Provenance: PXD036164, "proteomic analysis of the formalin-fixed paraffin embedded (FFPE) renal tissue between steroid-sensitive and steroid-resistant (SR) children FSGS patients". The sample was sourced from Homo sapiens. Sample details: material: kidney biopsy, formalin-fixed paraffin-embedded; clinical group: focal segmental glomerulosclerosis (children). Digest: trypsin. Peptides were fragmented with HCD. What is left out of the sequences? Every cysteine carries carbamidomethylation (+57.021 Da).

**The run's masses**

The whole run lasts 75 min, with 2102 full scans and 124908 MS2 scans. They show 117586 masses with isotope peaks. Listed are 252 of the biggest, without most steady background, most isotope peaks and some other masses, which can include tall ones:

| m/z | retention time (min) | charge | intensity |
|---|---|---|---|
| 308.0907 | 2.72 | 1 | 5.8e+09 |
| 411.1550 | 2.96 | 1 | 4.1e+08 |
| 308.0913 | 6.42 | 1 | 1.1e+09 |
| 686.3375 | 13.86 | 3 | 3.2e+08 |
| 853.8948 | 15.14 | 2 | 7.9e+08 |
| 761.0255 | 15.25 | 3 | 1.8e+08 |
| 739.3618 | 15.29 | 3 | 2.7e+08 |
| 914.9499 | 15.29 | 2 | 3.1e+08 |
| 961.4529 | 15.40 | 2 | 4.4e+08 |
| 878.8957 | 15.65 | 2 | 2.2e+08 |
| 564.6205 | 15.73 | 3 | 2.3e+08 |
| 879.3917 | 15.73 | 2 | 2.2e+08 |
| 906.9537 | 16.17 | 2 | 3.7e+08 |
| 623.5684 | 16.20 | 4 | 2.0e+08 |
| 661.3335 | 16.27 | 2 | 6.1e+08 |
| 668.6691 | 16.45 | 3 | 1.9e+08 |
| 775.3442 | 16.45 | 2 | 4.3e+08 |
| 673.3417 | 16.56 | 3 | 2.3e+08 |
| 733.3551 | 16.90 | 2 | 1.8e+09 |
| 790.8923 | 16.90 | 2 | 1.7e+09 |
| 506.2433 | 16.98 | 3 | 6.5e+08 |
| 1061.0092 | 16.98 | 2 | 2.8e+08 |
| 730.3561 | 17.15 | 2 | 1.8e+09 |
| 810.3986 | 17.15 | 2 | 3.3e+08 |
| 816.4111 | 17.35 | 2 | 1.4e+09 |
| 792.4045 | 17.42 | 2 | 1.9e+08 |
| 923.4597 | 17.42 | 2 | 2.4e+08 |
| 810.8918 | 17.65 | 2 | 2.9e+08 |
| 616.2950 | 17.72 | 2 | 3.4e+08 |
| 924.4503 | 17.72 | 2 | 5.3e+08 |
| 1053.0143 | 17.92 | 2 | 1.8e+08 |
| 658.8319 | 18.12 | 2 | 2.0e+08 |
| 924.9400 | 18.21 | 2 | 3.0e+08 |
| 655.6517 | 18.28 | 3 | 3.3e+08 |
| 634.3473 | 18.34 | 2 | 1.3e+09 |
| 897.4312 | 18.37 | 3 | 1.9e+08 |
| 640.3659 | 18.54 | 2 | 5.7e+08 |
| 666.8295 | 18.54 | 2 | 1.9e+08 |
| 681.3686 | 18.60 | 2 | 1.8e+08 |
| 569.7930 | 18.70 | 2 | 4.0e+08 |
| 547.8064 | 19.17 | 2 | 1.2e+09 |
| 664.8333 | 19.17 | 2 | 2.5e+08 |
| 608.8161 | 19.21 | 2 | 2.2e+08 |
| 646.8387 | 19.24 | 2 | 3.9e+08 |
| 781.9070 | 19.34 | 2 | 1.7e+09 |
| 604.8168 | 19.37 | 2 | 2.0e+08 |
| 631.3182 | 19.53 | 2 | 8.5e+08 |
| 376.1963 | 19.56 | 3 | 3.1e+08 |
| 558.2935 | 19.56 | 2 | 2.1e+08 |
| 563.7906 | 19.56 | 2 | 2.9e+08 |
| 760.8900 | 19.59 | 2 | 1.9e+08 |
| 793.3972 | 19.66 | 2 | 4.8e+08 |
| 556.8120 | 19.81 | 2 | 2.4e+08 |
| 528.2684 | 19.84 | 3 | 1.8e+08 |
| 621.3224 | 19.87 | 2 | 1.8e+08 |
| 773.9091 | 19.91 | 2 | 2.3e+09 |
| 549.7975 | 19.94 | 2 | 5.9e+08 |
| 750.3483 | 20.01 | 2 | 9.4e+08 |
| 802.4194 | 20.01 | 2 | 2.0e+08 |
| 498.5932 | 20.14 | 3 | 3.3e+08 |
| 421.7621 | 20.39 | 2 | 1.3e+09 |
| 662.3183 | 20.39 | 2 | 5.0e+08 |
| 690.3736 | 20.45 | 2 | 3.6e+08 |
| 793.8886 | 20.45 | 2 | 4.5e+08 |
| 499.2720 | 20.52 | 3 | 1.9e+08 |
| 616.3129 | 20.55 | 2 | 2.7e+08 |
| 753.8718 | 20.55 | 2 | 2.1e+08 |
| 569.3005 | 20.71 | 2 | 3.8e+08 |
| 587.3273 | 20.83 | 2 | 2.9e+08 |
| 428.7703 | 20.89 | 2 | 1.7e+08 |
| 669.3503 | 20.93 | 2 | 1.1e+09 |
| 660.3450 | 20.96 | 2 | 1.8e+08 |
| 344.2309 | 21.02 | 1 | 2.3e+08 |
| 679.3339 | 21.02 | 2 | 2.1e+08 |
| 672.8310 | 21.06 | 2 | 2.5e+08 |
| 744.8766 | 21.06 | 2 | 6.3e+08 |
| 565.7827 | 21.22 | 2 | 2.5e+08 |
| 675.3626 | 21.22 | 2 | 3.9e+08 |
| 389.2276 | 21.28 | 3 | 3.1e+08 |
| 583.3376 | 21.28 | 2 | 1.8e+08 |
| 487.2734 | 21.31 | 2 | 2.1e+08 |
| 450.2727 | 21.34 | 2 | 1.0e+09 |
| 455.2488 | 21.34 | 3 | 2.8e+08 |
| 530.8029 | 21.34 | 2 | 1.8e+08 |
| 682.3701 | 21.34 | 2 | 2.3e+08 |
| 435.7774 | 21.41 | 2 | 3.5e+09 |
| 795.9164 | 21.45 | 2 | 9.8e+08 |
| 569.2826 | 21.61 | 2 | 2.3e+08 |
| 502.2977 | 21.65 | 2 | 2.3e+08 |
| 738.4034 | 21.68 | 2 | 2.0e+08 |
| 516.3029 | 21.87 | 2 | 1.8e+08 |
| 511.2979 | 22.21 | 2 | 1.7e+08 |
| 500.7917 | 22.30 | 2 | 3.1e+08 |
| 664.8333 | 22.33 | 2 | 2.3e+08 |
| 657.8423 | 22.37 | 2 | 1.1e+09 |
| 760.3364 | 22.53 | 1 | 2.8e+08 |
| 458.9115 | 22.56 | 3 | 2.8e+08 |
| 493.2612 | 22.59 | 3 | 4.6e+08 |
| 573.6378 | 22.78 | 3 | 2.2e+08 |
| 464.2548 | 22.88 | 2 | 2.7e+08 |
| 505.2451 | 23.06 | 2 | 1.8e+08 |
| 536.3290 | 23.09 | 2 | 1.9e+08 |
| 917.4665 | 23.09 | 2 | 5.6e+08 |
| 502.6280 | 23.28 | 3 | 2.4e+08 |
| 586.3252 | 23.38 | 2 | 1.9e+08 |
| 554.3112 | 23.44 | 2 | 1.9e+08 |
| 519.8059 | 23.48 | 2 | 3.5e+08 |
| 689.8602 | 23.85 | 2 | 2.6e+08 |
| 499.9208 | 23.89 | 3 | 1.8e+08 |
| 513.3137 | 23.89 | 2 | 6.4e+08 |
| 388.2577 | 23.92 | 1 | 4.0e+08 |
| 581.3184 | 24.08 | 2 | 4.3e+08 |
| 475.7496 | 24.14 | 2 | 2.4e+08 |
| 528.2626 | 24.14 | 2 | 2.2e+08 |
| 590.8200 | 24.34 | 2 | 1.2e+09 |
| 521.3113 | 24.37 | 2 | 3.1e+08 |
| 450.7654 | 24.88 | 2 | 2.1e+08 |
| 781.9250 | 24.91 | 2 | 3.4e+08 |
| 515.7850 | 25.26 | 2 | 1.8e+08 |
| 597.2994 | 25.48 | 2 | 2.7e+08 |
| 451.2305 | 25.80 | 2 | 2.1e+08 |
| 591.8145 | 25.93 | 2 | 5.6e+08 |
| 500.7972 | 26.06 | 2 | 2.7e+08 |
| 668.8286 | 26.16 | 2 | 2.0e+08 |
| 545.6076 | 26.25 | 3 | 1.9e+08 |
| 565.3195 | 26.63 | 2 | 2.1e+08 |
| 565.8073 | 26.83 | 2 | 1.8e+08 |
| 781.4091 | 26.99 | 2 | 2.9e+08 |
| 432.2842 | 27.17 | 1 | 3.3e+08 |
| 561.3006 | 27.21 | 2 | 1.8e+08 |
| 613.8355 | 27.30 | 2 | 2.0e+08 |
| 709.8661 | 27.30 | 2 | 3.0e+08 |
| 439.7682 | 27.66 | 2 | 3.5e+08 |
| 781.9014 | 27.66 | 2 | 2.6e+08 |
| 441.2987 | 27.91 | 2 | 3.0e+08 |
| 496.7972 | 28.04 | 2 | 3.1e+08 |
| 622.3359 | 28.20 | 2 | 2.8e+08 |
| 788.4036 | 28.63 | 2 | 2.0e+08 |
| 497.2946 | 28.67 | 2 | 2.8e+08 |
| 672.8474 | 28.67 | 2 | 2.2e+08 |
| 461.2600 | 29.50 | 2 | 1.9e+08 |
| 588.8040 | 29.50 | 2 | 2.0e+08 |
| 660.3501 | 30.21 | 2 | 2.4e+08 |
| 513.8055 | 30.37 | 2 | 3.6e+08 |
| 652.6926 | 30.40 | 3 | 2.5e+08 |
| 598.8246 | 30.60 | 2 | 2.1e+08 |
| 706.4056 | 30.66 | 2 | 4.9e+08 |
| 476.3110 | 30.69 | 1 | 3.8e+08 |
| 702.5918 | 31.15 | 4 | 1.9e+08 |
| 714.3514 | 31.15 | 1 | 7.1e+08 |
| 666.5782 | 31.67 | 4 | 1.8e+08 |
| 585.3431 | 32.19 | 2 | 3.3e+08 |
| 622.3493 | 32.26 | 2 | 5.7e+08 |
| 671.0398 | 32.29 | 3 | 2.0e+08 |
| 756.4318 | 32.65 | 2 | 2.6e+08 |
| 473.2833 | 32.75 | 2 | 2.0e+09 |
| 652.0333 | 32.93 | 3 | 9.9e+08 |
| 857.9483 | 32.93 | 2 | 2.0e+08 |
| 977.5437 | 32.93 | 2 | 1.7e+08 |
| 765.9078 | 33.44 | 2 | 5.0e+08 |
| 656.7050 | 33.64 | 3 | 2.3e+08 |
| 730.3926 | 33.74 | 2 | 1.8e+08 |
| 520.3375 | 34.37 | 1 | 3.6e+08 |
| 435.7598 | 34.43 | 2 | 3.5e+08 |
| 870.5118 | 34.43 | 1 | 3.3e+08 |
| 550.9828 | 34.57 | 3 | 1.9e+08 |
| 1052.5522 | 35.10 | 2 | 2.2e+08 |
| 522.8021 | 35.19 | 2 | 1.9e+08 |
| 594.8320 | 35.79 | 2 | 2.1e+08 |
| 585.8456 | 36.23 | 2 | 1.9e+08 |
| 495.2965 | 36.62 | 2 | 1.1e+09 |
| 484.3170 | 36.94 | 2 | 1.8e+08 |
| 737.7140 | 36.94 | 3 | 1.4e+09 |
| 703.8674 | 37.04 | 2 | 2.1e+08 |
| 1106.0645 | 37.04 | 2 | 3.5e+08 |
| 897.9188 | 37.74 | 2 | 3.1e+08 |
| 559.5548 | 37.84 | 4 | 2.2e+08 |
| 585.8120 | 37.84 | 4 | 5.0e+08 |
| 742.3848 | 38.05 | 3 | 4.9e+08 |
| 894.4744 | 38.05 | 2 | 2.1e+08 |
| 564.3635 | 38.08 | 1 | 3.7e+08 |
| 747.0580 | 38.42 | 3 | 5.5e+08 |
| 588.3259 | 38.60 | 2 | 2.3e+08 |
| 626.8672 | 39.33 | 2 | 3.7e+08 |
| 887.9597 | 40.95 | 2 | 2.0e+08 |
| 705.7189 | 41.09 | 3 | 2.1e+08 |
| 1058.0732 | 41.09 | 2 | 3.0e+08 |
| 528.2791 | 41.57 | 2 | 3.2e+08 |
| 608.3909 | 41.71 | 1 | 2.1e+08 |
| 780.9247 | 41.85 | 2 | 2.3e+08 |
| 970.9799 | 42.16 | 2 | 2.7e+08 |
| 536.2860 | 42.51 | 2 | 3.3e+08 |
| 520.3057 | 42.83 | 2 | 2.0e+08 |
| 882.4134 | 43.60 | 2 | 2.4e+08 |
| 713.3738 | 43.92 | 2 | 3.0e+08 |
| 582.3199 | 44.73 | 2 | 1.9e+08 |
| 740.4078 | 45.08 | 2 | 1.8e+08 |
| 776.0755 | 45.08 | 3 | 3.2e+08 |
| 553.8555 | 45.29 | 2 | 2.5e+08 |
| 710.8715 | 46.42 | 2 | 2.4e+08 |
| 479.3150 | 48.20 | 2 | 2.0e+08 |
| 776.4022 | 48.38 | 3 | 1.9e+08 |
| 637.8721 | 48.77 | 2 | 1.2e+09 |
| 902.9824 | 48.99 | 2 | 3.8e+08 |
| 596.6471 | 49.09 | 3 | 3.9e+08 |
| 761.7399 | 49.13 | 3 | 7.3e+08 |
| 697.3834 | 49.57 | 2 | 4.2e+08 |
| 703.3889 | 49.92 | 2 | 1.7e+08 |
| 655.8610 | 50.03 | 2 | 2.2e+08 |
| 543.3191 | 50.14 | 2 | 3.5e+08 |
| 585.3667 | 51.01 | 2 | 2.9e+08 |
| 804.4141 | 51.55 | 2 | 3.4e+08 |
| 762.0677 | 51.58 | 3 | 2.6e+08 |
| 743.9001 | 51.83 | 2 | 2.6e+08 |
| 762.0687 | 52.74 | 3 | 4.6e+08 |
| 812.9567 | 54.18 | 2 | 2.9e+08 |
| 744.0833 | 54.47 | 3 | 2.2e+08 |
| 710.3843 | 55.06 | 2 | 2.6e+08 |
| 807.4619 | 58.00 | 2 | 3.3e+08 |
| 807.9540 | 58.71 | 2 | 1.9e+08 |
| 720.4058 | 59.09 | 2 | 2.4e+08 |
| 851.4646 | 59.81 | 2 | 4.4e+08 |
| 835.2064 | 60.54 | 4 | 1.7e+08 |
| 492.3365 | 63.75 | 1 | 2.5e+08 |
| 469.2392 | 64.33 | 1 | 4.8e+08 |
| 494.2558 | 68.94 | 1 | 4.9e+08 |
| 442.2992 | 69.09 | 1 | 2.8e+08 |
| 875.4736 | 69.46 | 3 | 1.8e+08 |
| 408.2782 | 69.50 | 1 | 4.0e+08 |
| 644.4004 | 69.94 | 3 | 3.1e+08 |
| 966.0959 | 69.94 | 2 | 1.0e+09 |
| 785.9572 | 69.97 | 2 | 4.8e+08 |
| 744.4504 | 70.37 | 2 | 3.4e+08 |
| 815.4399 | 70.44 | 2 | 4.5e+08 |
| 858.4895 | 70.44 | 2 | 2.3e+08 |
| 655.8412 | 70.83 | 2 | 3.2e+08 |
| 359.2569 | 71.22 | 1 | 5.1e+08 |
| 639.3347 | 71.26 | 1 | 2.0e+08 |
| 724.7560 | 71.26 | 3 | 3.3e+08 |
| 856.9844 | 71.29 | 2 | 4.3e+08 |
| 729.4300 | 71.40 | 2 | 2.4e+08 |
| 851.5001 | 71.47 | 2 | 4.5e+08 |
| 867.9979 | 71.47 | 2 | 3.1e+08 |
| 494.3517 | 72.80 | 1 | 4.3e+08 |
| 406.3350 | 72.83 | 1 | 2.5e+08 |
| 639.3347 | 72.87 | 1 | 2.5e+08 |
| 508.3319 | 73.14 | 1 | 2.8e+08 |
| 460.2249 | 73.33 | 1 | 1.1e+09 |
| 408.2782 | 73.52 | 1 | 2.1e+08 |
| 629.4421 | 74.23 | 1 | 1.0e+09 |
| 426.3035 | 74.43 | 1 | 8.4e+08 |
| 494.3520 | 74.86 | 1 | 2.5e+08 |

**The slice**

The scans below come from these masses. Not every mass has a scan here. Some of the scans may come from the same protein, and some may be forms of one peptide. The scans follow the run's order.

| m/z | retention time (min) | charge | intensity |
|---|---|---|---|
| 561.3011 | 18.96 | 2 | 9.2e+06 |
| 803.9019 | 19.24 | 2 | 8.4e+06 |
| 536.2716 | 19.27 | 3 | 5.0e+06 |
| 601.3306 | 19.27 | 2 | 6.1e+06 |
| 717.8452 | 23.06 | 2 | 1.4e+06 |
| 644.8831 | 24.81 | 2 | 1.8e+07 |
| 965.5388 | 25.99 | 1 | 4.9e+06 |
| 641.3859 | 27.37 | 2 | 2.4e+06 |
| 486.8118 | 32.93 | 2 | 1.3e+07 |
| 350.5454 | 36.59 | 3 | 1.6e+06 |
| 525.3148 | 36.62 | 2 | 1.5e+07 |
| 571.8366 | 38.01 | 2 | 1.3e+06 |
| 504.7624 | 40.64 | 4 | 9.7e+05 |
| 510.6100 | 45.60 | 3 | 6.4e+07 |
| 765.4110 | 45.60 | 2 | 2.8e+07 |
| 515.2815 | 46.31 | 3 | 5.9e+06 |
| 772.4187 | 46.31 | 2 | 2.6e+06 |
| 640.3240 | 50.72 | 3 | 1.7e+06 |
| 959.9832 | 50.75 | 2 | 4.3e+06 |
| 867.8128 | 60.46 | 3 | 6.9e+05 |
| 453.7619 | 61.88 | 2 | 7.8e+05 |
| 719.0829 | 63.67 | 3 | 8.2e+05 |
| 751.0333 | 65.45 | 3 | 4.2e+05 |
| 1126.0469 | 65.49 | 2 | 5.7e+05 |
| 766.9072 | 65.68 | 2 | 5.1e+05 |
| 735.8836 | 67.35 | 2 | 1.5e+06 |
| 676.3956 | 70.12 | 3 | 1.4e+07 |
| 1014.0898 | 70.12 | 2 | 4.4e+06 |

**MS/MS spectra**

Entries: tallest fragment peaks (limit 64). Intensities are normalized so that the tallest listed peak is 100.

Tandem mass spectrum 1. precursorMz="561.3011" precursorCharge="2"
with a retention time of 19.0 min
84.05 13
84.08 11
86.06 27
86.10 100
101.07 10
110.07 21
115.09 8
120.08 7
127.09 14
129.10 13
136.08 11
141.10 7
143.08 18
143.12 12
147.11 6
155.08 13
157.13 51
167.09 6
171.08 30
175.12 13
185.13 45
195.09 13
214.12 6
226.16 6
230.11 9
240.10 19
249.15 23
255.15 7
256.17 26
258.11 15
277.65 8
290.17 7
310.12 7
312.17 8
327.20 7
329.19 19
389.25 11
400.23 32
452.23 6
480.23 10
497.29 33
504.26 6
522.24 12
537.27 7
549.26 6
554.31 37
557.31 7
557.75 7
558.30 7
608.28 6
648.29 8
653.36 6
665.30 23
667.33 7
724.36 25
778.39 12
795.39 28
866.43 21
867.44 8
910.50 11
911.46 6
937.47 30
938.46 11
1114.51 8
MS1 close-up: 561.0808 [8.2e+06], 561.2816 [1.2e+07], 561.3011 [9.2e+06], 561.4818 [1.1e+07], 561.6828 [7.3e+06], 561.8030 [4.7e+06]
Peak identities:
m/z 86.10: imm(L/I)
m/z 157.13: a2
m/z 185.13: b2
m/z 937.47: y9
m/z 795.39: y7
m/z 256.17: b3
m/z 724.36: y6
m/z 866.43: y8
m/z 129.10: y1-18
m/z 389.25: y3
m/z 84.08: imm(K-17)
m/z 136.08: imm(Y)
m/z 327.20: b4
m/z 667.33: y5
m/z 290.17: y2
m/z 147.11: y1
m/z 504.26: y4
m/z 214.12: int(AAA)
Peptide: ALAAAGYDVE(+14.02)K, highly likely, 90%

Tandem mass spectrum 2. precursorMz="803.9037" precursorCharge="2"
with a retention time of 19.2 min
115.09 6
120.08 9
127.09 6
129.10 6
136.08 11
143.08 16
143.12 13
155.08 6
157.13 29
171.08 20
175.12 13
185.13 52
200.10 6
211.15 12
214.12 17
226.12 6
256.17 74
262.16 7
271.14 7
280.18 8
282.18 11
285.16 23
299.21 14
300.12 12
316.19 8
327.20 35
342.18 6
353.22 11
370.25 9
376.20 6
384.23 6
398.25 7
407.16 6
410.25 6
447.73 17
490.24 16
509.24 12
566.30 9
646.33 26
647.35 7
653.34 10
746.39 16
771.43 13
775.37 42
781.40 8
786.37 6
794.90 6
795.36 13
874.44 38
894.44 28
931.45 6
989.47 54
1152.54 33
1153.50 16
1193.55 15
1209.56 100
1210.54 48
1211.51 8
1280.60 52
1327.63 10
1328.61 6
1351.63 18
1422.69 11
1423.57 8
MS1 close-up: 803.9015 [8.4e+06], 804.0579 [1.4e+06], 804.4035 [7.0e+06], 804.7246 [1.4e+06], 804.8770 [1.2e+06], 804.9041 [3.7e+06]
Against scan 1, the neutral mass is about 485.21 Da heavier. Recurring here: that scan's b2, b3 and b4. Shifted by that mass: that scan's y2 to 775.37 (y6 here), y3 to 874.44 (y7 here), y4 to 989.47 (y8 here), y5 to 1152.54 (y9 here), y6 to 1209.56 (y10 here).
Peak identities:
m/z 1209.56: y10
m/z 256.17: b3
m/z 989.47: y8
m/z 185.13: b2
m/z 1280.60: y11
m/z 775.37: y6
m/z 874.44: y7
m/z 327.20: b4
m/z 1152.54: y9
m/z 157.13: a2
m/z 646.33: y5
m/z 1351.63: y12
m/z 214.12: int(AAA)
m/z 143.08: int(AA)
m/z 490.24: y4
m/z 299.21: a4
m/z 175.12: y1
m/z 136.08: imm(Y)
m/z 1422.69: y13
m/z 1327.63: b13-18
m/z 271.14: int(K(+27.99)N)
m/z 262.16: y2
m/z 376.20: y3
m/z 794.90: precursor-18^2
m/z 115.09: int(AA-28)
m/z 407.16: int(AGYD)
m/z 200.10: int(AAG)
m/z 1328.61: b13-17
Peptide: ALAAAGYDVEK(+27.99)NNSR, highly likely, 90%

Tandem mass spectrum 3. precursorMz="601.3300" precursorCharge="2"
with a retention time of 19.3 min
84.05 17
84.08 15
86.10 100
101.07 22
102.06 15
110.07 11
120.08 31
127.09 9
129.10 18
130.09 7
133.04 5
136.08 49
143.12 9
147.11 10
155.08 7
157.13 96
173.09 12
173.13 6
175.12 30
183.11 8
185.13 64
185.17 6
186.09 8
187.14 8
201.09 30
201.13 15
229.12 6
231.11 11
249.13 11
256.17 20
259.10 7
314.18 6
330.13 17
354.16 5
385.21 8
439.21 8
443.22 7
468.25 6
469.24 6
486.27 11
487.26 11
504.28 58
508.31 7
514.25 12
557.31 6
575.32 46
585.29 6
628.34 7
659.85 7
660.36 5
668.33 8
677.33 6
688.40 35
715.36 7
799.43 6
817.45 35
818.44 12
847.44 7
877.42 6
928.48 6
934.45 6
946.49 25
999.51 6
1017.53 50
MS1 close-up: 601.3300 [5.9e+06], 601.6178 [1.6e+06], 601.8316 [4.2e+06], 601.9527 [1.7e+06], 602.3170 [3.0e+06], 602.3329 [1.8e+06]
Peak identities:
m/z 86.10: imm(L/I)
m/z 575.32: y4
m/z 817.45: y6
m/z 688.40: y5
m/z 201.09: b2
m/z 256.17: int(AIA)
m/z 129.10: y1-18
m/z 84.05: imm(E-18)
m/z 84.08: imm(K-17)
m/z 102.06: a1
m/z 173.09: a2
m/z 514.25: b5
m/z 147.11: y1
m/z 385.21: b4
m/z 130.09: y1-17
m/z 557.31: y4-18
m/z 799.43: y6-18
m/z 314.18: b3
Peptide: EAIAELE(+14.02)REK, about even, 40%; else EAIAELERE(+14.02)K, about even, 40%; else EAIAELER(+14.02)EK, less likely, 10%

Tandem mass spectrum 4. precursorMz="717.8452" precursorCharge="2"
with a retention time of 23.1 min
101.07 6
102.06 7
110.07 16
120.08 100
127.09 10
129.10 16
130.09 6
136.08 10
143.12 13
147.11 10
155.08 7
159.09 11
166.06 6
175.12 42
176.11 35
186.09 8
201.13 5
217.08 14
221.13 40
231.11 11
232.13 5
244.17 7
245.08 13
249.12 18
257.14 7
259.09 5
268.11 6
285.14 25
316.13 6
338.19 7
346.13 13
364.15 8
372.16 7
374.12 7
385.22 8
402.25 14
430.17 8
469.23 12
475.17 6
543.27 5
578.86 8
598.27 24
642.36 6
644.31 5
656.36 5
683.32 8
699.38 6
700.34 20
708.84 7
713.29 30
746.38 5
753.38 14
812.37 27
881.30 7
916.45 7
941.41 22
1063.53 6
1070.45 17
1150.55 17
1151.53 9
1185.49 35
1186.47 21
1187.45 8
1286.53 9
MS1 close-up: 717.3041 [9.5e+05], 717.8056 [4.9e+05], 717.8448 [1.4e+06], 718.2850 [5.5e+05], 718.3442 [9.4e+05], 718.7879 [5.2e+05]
Peak identities:
m/z 120.08: imm(F)
m/z 175.12: y1
m/z 285.14: b2
m/z 1150.55: y9
m/z 110.07: imm(H)
m/z 753.38: y6
m/z 159.09: imm(W)
m/z 136.08: imm(Y)
m/z 916.45: y7
m/z 708.84: precursor-18^2
m/z 372.16: b3
m/z 257.14: a2
m/z 644.31: y10^2
Peptide: FHSFYPWHTGR, almost certain, 98%

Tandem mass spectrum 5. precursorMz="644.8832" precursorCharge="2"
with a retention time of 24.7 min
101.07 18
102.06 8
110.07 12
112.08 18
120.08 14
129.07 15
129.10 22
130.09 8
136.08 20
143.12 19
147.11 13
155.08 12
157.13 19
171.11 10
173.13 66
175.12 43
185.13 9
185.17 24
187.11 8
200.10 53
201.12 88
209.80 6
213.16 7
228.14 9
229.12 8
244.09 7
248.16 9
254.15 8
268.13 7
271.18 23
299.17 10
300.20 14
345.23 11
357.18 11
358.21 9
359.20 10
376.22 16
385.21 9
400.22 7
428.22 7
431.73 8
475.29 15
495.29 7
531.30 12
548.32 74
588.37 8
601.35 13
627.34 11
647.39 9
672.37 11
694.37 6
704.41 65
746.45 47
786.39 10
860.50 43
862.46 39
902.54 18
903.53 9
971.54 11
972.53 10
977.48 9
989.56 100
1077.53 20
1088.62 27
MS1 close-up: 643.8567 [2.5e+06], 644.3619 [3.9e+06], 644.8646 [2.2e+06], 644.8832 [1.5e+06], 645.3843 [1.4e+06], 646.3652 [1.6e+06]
Peak identities:
m/z 989.56: y9
m/z 201.12: b2
m/z 173.13: a2
m/z 746.45: y7
m/z 1088.62: y10
m/z 129.10: y1-18
m/z 101.07: imm(Q)
m/z 902.54: y8
m/z 376.22: y3
m/z 475.29: y4
m/z 300.20: b3
m/z 147.11: y1
m/z 971.54: y9-18
m/z 359.20: y3-17
m/z 972.53: y9-17
m/z 358.21: y3-18
m/z 248.16: y2
m/z 130.09: y1-17
m/z 588.37: y5
m/z 495.29: y9^2
m/z 400.22: int(VSK(+27.99)G)
Peptide: SLVSK(+27.99)GTLVQTK, highly likely, 90%

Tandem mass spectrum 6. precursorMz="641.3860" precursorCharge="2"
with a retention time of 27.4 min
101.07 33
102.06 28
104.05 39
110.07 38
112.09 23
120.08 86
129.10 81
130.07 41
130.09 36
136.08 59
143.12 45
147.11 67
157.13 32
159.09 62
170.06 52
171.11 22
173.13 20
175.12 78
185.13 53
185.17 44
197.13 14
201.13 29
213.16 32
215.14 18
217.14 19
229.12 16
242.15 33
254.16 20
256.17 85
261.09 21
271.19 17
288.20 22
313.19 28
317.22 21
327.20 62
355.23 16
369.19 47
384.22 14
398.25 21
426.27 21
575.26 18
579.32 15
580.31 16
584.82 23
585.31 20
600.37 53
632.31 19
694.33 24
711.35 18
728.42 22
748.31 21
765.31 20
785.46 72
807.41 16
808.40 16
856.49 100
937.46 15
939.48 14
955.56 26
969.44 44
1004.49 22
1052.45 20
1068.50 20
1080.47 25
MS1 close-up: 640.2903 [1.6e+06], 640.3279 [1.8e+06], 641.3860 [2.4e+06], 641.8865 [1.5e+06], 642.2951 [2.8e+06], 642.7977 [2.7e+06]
Peak identities:
m/z 856.49: y10
m/z 256.17: b3
m/z 129.10: y1-18
m/z 785.46: y9
m/z 147.11: y1
m/z 327.20: b4
m/z 600.37: y6
m/z 185.13: b2
m/z 130.09: y1-17
m/z 242.15: int(AAV)
m/z 157.13: a2
m/z 955.56: y11
m/z 426.27: b5
m/z 317.22: y3
m/z 355.23: int(LAAV)
Peptide: ALAAVAGGAPSVGIK, almost certain, 99%

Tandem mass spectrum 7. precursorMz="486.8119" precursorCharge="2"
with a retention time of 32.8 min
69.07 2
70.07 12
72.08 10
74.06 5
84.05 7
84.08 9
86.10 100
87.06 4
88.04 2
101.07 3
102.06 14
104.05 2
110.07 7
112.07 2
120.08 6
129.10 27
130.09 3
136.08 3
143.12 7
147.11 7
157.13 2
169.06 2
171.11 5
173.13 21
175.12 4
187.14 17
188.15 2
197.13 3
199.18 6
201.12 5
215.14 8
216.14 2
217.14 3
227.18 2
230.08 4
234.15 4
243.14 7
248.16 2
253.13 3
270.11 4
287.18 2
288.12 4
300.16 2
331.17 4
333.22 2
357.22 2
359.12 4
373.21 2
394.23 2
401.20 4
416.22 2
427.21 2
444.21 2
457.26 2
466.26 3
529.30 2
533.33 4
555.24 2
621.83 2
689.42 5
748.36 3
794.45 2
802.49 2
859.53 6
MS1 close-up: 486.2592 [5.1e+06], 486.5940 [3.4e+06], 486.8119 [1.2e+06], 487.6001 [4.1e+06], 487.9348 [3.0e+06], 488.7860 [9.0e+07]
Peak identities:
m/z 86.10: imm(L/I)
m/z 129.10: y1-18
m/z 173.13: int(SL-28)
m/z 72.08: imm(V)
m/z 84.08: imm(K-17)
m/z 215.14: y4-17^2
m/z 147.11: y1
m/z 143.12: a2
m/z 859.53: y8
m/z 171.11: b2
m/z 201.12: int(SL)
m/z 689.42: y6
m/z 234.15: y2
m/z 533.33: y5
m/z 130.09: y1-17
m/z 357.22: int(LK(+27.99)S)
m/z 333.22: y3
Peptide: LGLK(+27.99)SLVSK, less likely, 35%; else LGIK(+27.99)SLVSK, less likely, 35%

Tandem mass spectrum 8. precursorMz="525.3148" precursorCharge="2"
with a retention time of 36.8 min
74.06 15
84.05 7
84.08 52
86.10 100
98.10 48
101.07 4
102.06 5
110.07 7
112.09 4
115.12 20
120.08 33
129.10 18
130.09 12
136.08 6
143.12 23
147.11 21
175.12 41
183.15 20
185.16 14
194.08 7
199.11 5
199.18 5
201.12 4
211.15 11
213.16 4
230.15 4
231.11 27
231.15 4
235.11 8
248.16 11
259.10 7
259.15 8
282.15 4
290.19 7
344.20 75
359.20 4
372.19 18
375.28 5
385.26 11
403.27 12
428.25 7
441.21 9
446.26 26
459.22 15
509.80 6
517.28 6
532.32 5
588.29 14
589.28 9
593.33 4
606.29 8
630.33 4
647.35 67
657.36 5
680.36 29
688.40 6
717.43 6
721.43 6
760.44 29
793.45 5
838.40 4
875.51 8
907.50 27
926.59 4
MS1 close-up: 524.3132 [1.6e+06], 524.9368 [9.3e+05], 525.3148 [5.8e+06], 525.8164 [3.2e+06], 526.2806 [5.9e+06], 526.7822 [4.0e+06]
Peak identities:
m/z 86.10: imm(L/I)
m/z 647.35: y5
m/z 175.12: y1
m/z 120.08: imm(F)
m/z 760.44: y6
m/z 907.50: y7
m/z 115.12: a1
m/z 403.27: b3
m/z 385.26: b3-18
m/z 875.51: b7
m/z 375.28: a3
m/z 630.33: y5-17
m/z 112.09: imm(R-17)
Peptide: K(+14.02)FLPLFDR, highly likely, 90%

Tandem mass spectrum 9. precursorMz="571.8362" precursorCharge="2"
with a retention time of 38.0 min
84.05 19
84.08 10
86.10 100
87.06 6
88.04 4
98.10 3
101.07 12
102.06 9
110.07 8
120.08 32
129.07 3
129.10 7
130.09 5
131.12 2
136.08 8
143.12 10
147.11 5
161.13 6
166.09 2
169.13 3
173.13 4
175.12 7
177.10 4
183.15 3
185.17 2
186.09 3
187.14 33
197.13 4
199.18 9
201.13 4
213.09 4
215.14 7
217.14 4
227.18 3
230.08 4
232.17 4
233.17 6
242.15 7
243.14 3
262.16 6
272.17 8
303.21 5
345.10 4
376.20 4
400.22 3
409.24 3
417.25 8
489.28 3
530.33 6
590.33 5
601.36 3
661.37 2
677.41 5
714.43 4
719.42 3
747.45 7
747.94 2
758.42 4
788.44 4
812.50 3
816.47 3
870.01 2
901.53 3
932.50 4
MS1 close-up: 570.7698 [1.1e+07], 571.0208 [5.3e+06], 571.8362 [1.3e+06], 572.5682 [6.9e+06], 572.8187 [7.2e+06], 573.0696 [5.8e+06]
Peak identities:
m/z 86.10: imm(L/I)
m/z 84.05: imm(E-18)
m/z 101.07: imm(Q)
m/z 84.08: imm(K-17)
m/z 102.06: imm(E)
m/z 129.10: y1-18
m/z 242.15: b2
m/z 147.11: y1
m/z 303.21: y2
m/z 130.09: y1-17
m/z 788.44: y6
m/z 901.53: y7
m/z 489.28: y3
Peptide: IQILEGWK(+27.99)K, about even, 40%

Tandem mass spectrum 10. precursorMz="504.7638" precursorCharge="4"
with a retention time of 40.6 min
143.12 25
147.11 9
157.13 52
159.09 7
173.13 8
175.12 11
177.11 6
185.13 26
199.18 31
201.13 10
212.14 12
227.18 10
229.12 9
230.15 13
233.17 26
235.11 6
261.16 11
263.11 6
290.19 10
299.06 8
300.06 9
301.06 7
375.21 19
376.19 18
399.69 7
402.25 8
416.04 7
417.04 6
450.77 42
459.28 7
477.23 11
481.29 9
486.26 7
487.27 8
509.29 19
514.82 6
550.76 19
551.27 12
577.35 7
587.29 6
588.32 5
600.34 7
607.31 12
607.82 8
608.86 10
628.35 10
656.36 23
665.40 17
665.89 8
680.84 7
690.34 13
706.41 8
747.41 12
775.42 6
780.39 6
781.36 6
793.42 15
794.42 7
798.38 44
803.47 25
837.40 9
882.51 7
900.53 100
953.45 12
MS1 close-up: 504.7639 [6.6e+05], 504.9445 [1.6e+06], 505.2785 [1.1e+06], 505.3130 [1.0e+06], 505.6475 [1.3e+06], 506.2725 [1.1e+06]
Peak identities:
m/z 175.12: y1
m/z 837.40: y15^2
m/z 402.25: y3
m/z 780.39: y14^2
Peptide: LTQNADCVVVLDNTALNR, about even, 55%

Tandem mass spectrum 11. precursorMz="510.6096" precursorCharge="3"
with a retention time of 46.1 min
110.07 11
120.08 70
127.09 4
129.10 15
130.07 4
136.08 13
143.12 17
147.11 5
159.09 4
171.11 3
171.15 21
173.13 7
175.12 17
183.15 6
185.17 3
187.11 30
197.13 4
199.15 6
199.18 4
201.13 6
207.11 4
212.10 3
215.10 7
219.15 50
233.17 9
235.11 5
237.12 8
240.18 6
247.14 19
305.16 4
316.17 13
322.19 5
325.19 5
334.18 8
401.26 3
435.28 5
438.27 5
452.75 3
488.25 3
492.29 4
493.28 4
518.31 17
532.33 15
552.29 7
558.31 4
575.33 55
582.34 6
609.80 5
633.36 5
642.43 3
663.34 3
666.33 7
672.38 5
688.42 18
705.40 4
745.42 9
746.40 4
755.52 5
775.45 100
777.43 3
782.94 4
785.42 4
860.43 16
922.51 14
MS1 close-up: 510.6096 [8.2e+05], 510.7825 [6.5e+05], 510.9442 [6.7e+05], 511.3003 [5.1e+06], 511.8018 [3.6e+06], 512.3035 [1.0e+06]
Peak identities:
m/z 120.08: imm(F)
m/z 171.15: a2
m/z 175.12: y1
m/z 860.43: y6
m/z 136.08: imm(Y)
m/z 745.42: y5
m/z 666.33: y10^2
m/z 552.29: y8^2
m/z 199.15: b2
m/z 582.34: y4
m/z 322.19: y2
m/z 609.80: y9^2
m/z 435.28: y3
m/z 785.42: b7
m/z 305.16: y2-17
Peptide: VVLDDKDYFLFR, almost certain, 99%
Apparently also in the isolation window: VFSIGPVFR (2+), giving b2 247.14, b3 334.18, y4 518.31, y5 575.33, y6 688.42, y7 775.45

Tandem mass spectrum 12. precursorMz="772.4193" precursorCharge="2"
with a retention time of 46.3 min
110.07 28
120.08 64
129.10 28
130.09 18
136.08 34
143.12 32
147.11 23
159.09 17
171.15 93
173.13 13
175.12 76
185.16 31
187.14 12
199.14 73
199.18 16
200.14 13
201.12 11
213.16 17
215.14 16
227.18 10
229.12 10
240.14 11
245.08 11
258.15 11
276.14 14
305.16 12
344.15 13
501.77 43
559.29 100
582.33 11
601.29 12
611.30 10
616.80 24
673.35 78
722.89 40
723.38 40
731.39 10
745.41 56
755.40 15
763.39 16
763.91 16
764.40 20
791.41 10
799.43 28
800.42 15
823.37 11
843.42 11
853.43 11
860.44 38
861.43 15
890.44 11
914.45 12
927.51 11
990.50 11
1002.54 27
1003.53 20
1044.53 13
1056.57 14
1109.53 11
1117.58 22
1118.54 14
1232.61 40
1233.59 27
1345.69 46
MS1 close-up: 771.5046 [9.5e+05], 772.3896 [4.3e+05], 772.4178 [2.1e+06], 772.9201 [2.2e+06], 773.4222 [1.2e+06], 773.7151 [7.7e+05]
Against scan 11, this peptide measures about 14.02 Da heavier. Recurring here: that scan's b2, y1, y5 and y6. Shifted by that mass, divided by the ion's charge: that scan's b7 to 799.43, y8^2 to 559.29, y9^2 to 616.80, y10^2 to 673.35.
Peak identities:
m/z 559.29: y8^2
m/z 171.15: a2
m/z 673.35: y10^2
m/z 175.12: y1
m/z 199.14: b2
m/z 120.08: imm(F)
m/z 745.41: y5
m/z 1345.69: y10
m/z 501.77: y7^2
m/z 722.89: y11^2
m/z 1232.61: y9
m/z 860.44: y6
m/z 136.08: imm(Y)
m/z 185.16: int(VL-28)
m/z 799.43: b7
m/z 1002.54: y7
m/z 616.80: y9^2
m/z 1117.58: y8
m/z 213.16: int(VL)
m/z 763.91: precursor-17^2
m/z 344.15: int(LDD)
m/z 305.16: y2-17
m/z 258.15: int(DK(+14.02))
m/z 201.12: int(LD-28)
m/z 229.12: int(LD)
Peptide: VVLDDK(+14.02)DYFLFR, highly likely, 90%

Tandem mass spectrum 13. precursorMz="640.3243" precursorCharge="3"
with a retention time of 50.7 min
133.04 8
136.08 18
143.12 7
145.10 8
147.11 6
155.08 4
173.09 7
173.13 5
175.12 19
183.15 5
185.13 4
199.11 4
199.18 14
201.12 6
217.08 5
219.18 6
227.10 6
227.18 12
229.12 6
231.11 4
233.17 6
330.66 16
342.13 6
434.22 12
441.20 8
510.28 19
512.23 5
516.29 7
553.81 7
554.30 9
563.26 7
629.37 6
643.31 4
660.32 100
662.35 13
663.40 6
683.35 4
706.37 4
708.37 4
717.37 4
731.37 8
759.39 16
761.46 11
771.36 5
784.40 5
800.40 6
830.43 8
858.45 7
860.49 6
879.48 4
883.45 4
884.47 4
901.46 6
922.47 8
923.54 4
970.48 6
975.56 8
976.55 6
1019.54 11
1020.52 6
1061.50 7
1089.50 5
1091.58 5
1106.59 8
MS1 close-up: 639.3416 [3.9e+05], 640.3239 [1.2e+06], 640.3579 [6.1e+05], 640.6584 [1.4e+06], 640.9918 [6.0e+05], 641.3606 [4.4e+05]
Peak identities:
m/z 660.32: y5
m/z 175.12: y1
m/z 136.08: imm(Y)
m/z 330.66: y5^2
m/z 759.39: y6
m/z 199.18: a2
m/z 434.22: y3
m/z 227.18: b2
m/z 133.04: imm(C(cam))
m/z 830.43: b7
m/z 731.37: b6
m/z 441.20: int(PDEV)
m/z 1061.50: b9
m/z 858.45: y7
m/z 563.26: y4
m/z 227.10: int(PE)
m/z 342.13: int(PDE)
m/z 901.46: b8
m/z 199.11: int(PE-28)
m/z 883.45: b8-18
Peptide: ILYPDEVACVVPEVCR, almost certain, 99%

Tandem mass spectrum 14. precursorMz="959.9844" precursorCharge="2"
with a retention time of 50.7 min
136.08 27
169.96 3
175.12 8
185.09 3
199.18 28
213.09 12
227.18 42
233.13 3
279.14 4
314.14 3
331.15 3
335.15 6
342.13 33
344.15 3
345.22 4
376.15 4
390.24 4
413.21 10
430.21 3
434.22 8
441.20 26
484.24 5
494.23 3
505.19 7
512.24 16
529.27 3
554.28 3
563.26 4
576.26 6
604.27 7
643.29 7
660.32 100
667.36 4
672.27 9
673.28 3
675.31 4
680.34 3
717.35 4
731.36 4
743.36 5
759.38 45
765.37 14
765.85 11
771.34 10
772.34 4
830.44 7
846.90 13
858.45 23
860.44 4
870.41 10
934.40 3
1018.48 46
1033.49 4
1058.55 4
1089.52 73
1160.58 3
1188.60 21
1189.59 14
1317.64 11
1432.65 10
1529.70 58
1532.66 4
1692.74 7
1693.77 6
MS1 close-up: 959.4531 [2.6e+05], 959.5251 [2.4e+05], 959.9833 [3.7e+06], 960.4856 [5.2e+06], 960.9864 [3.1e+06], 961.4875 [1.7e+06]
The same neutral mass as scan 13, in a different charge state and at about the same time. Recurring here: scan 13's b6, b7, y1, y3, y4, y5, y6 and y7.
Peak identities:
m/z 660.32: y5
m/z 1089.52: y9
m/z 1529.70: y13
m/z 1018.48: y8
m/z 759.38: y6
m/z 227.18: b2
m/z 342.13: int(PDE)
m/z 199.18: a2
m/z 136.08: imm(Y)
m/z 441.20: int(PDEV)
m/z 858.45: y7
m/z 1188.60: y10
m/z 512.24: int(PDEVA)
m/z 765.37: y13^2
m/z 846.90: y14^2
m/z 213.09: int(PD)
m/z 1317.64: y11
m/z 1432.65: y12
m/z 672.27: int(PDEVAC)
m/z 434.22: y3
m/z 175.12: y1
m/z 643.29: y5-17
m/z 830.44: b7
m/z 505.19: int(YPDE)
m/z 335.15: y2
m/z 376.15: int(YPD)
m/z 563.26: y4
m/z 390.24: b3
m/z 731.36: b6
m/z 430.21: int(VACV)
m/z 185.09: int(PD-28)
m/z 344.15: int(DEV)
m/z 1160.58: b10
Peptide: ILYPDEVACVVPEVCR, almost certain, 99%

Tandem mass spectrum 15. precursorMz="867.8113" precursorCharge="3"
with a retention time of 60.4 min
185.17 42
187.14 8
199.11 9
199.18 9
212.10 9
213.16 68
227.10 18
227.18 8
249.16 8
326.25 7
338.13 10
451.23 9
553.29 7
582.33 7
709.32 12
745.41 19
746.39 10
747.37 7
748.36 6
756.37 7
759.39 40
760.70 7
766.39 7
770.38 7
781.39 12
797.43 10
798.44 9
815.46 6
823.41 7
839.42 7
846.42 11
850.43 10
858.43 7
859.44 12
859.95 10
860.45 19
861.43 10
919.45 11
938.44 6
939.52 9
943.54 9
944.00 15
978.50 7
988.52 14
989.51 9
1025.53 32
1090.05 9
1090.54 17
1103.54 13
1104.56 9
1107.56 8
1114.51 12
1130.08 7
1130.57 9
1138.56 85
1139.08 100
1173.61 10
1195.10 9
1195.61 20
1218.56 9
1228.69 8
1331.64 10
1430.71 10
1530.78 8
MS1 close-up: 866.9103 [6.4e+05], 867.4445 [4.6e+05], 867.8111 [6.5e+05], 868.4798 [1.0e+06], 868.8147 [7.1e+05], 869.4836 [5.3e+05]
Peak identities:
m/z 1138.56: y19^2
m/z 213.16: b2
m/z 185.17: a2
m/z 759.39: y19^3
m/z 1025.53: y17^2
m/z 1195.61: y20^2 isotope
m/z 860.45: y6
m/z 745.41: y5
m/z 1090.54: y18^2 isotope
m/z 944.00: y16^2
m/z 988.52: y7
m/z 1103.54: y8
m/z 1331.64: y10
m/z 1430.71: y11
m/z 798.44: b15-18^2
m/z 1090.05: y18^2
m/z 199.18: int(LL-28)
m/z 1218.56: y9
m/z 1195.10: y20^2
m/z 227.18: int(LL)
m/z 1130.08: y19-17^2
m/z 326.25: b3
m/z 582.33: y4
Peptide: VLLPEYGGTK(+14.02)VVLDDKDYFLFR, more likely than not, 80%

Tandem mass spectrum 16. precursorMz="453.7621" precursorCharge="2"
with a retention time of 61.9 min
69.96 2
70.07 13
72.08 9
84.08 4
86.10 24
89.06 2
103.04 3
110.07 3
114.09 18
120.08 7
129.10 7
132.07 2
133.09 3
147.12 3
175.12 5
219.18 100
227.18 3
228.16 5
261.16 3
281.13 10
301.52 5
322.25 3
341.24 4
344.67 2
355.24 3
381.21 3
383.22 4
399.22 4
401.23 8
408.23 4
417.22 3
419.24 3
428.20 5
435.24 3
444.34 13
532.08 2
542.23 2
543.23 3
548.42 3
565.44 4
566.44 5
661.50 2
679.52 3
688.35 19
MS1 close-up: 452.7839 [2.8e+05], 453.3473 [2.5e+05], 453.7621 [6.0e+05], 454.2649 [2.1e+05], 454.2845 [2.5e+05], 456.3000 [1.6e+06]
Peak identities: none
Peptide: none found

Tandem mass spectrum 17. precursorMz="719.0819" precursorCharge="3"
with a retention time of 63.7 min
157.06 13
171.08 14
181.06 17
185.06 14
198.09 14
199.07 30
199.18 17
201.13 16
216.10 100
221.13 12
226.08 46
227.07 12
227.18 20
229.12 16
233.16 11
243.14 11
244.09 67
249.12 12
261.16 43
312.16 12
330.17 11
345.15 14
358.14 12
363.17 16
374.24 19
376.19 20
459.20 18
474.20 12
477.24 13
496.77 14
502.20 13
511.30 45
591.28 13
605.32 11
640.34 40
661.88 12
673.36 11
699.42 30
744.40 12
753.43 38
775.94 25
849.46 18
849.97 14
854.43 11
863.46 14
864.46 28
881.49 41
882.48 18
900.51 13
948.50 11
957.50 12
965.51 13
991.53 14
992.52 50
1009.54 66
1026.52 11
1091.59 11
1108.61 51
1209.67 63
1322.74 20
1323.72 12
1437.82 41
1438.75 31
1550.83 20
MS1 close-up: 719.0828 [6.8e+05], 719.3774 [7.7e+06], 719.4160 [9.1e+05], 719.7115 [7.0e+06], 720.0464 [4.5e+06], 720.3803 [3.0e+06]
Peak identities:
m/z 699.42: y6
m/z 227.18: b2
m/z 199.18: a2
m/z 744.40: y14^2
Peptide: LLLEAQAATGFLLDPVK(+14.02)GER, less likely, 20%; else LLLEAQAATGFLLDPVKGE(+14.02)R, less likely, 5%

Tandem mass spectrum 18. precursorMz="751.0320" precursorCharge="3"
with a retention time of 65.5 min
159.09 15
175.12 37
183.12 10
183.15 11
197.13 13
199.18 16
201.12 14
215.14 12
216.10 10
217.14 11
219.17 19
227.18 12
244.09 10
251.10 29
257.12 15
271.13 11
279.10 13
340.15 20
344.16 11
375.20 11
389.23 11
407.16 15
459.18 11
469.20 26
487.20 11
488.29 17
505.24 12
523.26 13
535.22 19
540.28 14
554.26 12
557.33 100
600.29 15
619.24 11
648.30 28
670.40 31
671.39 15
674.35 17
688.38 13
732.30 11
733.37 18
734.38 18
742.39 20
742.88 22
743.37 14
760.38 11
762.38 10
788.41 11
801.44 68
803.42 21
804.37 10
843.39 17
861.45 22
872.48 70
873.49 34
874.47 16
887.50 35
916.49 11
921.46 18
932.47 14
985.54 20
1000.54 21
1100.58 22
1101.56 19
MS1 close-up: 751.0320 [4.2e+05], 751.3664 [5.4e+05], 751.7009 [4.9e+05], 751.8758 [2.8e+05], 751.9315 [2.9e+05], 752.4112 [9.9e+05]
Peak identities:
m/z 557.33: y4
m/z 872.48: y7
m/z 801.44: y6
m/z 175.12: y1
m/z 670.40: y5
m/z 251.10: a2
m/z 648.30: b5
m/z 1100.58: y9
m/z 535.22: b4
m/z 159.09: imm(W)
m/z 407.16: b3
m/z 540.28: y4-17
m/z 279.10: b2
m/z 344.16: int(SQQ)
m/z 459.18: int(SQQD)
Peptide: DYQQLCSQQDLAMLPWVR, almost certain, 99%

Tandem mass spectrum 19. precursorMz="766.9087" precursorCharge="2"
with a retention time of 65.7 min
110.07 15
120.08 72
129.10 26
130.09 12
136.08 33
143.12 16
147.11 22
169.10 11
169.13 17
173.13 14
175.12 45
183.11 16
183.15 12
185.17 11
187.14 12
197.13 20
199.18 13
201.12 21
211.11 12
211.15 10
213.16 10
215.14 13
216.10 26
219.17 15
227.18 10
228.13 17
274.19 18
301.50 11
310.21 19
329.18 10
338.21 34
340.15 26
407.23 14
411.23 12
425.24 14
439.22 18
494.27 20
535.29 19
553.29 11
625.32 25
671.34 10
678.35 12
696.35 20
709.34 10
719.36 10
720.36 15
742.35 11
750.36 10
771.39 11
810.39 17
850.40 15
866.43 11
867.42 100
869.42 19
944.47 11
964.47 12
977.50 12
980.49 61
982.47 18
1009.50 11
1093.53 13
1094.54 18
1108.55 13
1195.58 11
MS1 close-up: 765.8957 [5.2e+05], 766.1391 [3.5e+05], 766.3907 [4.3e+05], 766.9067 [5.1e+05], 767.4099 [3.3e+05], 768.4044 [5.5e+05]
Peak identities:
m/z 867.42: y8
m/z 980.49: y9
m/z 175.12: y1
m/z 338.21: b3
m/z 136.08: imm(Y)
m/z 216.10: int(SQ)
m/z 625.32: y5
m/z 201.12: int(IS)
m/z 696.35: y6
m/z 197.13: a2
m/z 494.27: y4
m/z 310.21: a3
m/z 535.29: b5-18
m/z 274.19: y2
m/z 810.39: y7
m/z 183.11: int(IS-18)
m/z 850.40: y8-17
m/z 425.24: b4
m/z 173.13: int(IS-28)
m/z 407.23: b4-18
m/z 1108.55: y10
m/z 199.18: int(LI-28)
m/z 1195.58: y11
m/z 553.29: b5
m/z 329.18: int(ISQ)
m/z 227.18: int(LI)
Peptide: (-17.03)-QLISQIGNAMGYVR, almost certain, 99%

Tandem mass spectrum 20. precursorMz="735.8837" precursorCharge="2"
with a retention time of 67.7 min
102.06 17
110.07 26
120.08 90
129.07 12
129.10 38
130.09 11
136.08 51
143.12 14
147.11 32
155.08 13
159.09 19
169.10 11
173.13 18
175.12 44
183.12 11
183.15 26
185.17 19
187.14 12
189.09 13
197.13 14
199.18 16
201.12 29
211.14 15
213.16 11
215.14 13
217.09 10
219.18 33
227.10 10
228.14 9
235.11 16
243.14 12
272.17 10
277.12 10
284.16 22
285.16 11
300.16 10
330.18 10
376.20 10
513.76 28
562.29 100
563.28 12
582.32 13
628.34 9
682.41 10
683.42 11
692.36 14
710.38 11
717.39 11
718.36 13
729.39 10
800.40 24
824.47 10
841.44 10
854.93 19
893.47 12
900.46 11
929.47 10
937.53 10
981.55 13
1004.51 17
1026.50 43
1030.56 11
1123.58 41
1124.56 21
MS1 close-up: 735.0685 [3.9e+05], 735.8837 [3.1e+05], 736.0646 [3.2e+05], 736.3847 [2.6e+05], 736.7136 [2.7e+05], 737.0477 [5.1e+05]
Peak identities:
m/z 562.29: y9^2
m/z 120.08: imm(F)
m/z 136.08: imm(Y)
m/z 175.12: y1
m/z 1026.50: y8
m/z 1123.58: y9
m/z 513.76: y8^2
m/z 800.40: y6
m/z 102.06: imm(E)
m/z 235.11: b2
m/z 929.47: y7
m/z 729.39: y5
m/z 330.18: b3-18
m/z 217.09: b2-18
Peptide: FSLPPEAFYMIR, almost certain, 99%

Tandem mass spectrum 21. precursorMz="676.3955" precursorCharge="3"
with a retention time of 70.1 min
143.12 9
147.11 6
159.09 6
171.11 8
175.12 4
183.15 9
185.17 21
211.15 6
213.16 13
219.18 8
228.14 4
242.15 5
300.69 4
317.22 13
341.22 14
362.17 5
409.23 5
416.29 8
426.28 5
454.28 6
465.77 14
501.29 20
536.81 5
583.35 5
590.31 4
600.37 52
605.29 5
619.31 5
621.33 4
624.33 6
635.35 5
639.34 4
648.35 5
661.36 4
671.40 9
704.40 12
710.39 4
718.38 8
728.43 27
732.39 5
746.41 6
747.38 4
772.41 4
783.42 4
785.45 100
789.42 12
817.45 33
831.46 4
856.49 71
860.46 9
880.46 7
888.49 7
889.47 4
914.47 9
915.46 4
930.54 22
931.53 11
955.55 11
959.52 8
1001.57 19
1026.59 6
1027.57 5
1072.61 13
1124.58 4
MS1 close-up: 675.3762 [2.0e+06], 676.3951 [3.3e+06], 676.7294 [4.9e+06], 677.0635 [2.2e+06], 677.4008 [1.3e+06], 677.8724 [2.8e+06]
Compared with scan 6, the neutral mass is about 745.41 Da heavier. Shared peaks include scan 6's y1, y3, y6, y9, y10 and y11. Shifted by that mass: that scan's b2 to 930.54 (b8 here), b3 to 1001.57 (b9 here), b4 to 1072.61 (b10 here).
Peak identities:
m/z 785.45: y9
m/z 856.49: y10
m/z 600.37: y6
m/z 817.45: b7
m/z 728.43: y8
m/z 930.54: b8
m/z 185.17: a2
m/z 1001.57: b9
m/z 341.22: b3
m/z 213.16: b2
m/z 317.22: y3
m/z 1072.61: b10
m/z 955.55: y11
m/z 671.40: y7
m/z 143.12: int(AV-28)
m/z 416.29: y4
m/z 171.11: int(AV)
m/z 147.11: y1
m/z 1026.59: y12
m/z 746.41: b6
m/z 583.35: b5
m/z 242.15: int(QI)
m/z 228.14: int(VQ)
m/z 300.69: y6^2
Peptide: LVQIEYALAAVAGGAPSVGIK, almost certain, 99%

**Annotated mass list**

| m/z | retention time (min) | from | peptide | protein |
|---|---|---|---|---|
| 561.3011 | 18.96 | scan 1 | ALAAAGYDVE(+14.02)K | H1-4 (or a close relative) |
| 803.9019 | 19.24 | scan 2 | ALAAAGYDVEK(+27.99)NNSR | H1-4 (or a close relative) |
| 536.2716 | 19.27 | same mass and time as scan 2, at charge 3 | ALAAAGYDVEK(+27.99)NNSR | H1-4 (or a close relative) |
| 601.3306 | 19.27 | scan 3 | EAIAELE(+14.02)REK (site uncertain) | PLEC |
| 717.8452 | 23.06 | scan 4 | FHSFYPWHTGR | MIOX |
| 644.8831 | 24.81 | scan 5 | SLVSK(+27.99)GTLVQTK | H1-4 (or a close relative) |
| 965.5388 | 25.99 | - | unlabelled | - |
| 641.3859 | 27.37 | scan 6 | ALAAVAGGAPSVGIK | PSMA2 |
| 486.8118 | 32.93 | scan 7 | LGLK(+27.99)SLVSK (only a guess) | H1-4 (or a close relative), if the peptide is right |
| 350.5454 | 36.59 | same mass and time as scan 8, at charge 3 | K(+14.02)FLPLFDR | HSPE1 |
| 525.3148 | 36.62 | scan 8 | K(+14.02)FLPLFDR | HSPE1 |
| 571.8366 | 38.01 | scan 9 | IQILEGWK(+27.99)K (only a guess) | NQO1, if the peptide is right |
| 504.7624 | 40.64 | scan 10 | LTQNADCVVVLDNTALNR (uncertain) | TUBG1 (or a close relative), if the peptide is right |
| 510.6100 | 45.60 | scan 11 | VVLDDKDYFLFR | HSPE1 |
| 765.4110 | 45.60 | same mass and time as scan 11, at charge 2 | VVLDDKDYFLFR | HSPE1 |
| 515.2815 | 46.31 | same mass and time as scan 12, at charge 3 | VVLDDK(+14.02)DYFLFR | HSPE1 |
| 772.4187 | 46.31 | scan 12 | VVLDDK(+14.02)DYFLFR | HSPE1 |
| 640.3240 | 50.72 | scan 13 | ILYPDEVACVVPEVCR | SLC5A2 |
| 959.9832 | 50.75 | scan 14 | ILYPDEVACVVPEVCR | SLC5A2 |
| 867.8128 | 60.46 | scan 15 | VLLPEYGGTK(+14.02)VVLDDKDYFLFR (uncertain) | HSPE1, if the peptide is right |
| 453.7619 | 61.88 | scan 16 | unlabelled | - |
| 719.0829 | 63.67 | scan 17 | LLLEAQAATGFLLDPVK(+14.02)GER (only a guess) | PLEC, if the peptide is right |
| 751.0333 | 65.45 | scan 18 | DYQQLCSQQDLAMLPWVR | MIOX |
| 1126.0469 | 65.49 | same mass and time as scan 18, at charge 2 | DYQQLCSQQDLAMLPWVR | MIOX |
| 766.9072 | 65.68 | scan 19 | (-17.03)-QLISQIGNAMGYVR | WASHC4 |
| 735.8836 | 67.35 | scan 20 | FSLPPEAFYMIR | MIOX |
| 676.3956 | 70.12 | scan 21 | LVQIEYALAAVAGGAPSVGIK | PSMA2 |
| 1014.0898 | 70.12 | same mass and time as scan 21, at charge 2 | LVQIEYALAAVAGGAPSVGIK | PSMA2 |

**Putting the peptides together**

- Scans 1, 2 and 5: 3 peptides of Histone H1.4 (H1-4, P10412). These scans cover residues 65-79 and 86-97 of its 219 residues. Each could also come from a close relative. Scan 7 may belong here too.
- Scans 4, 18 and 20: 3 peptides of Inositol oxygenase (MIOX, Q9UGB7). These scans cover residues 207-247 of its 285 residues.
- Scans 6 and 21: 2 peptides of Proteasome subunit alpha type-2 (PSMA2, P25787). These scans cover residues 19-39 of its 234 residues.
- Scans 8, 11 and 12: 2 peptides of 10 kDa heat shock protein, mitochondrial (HSPE1, P61604). These scans cover residues 8-15 and 81-92 of its 102 residues. Scan 15 may belong here too.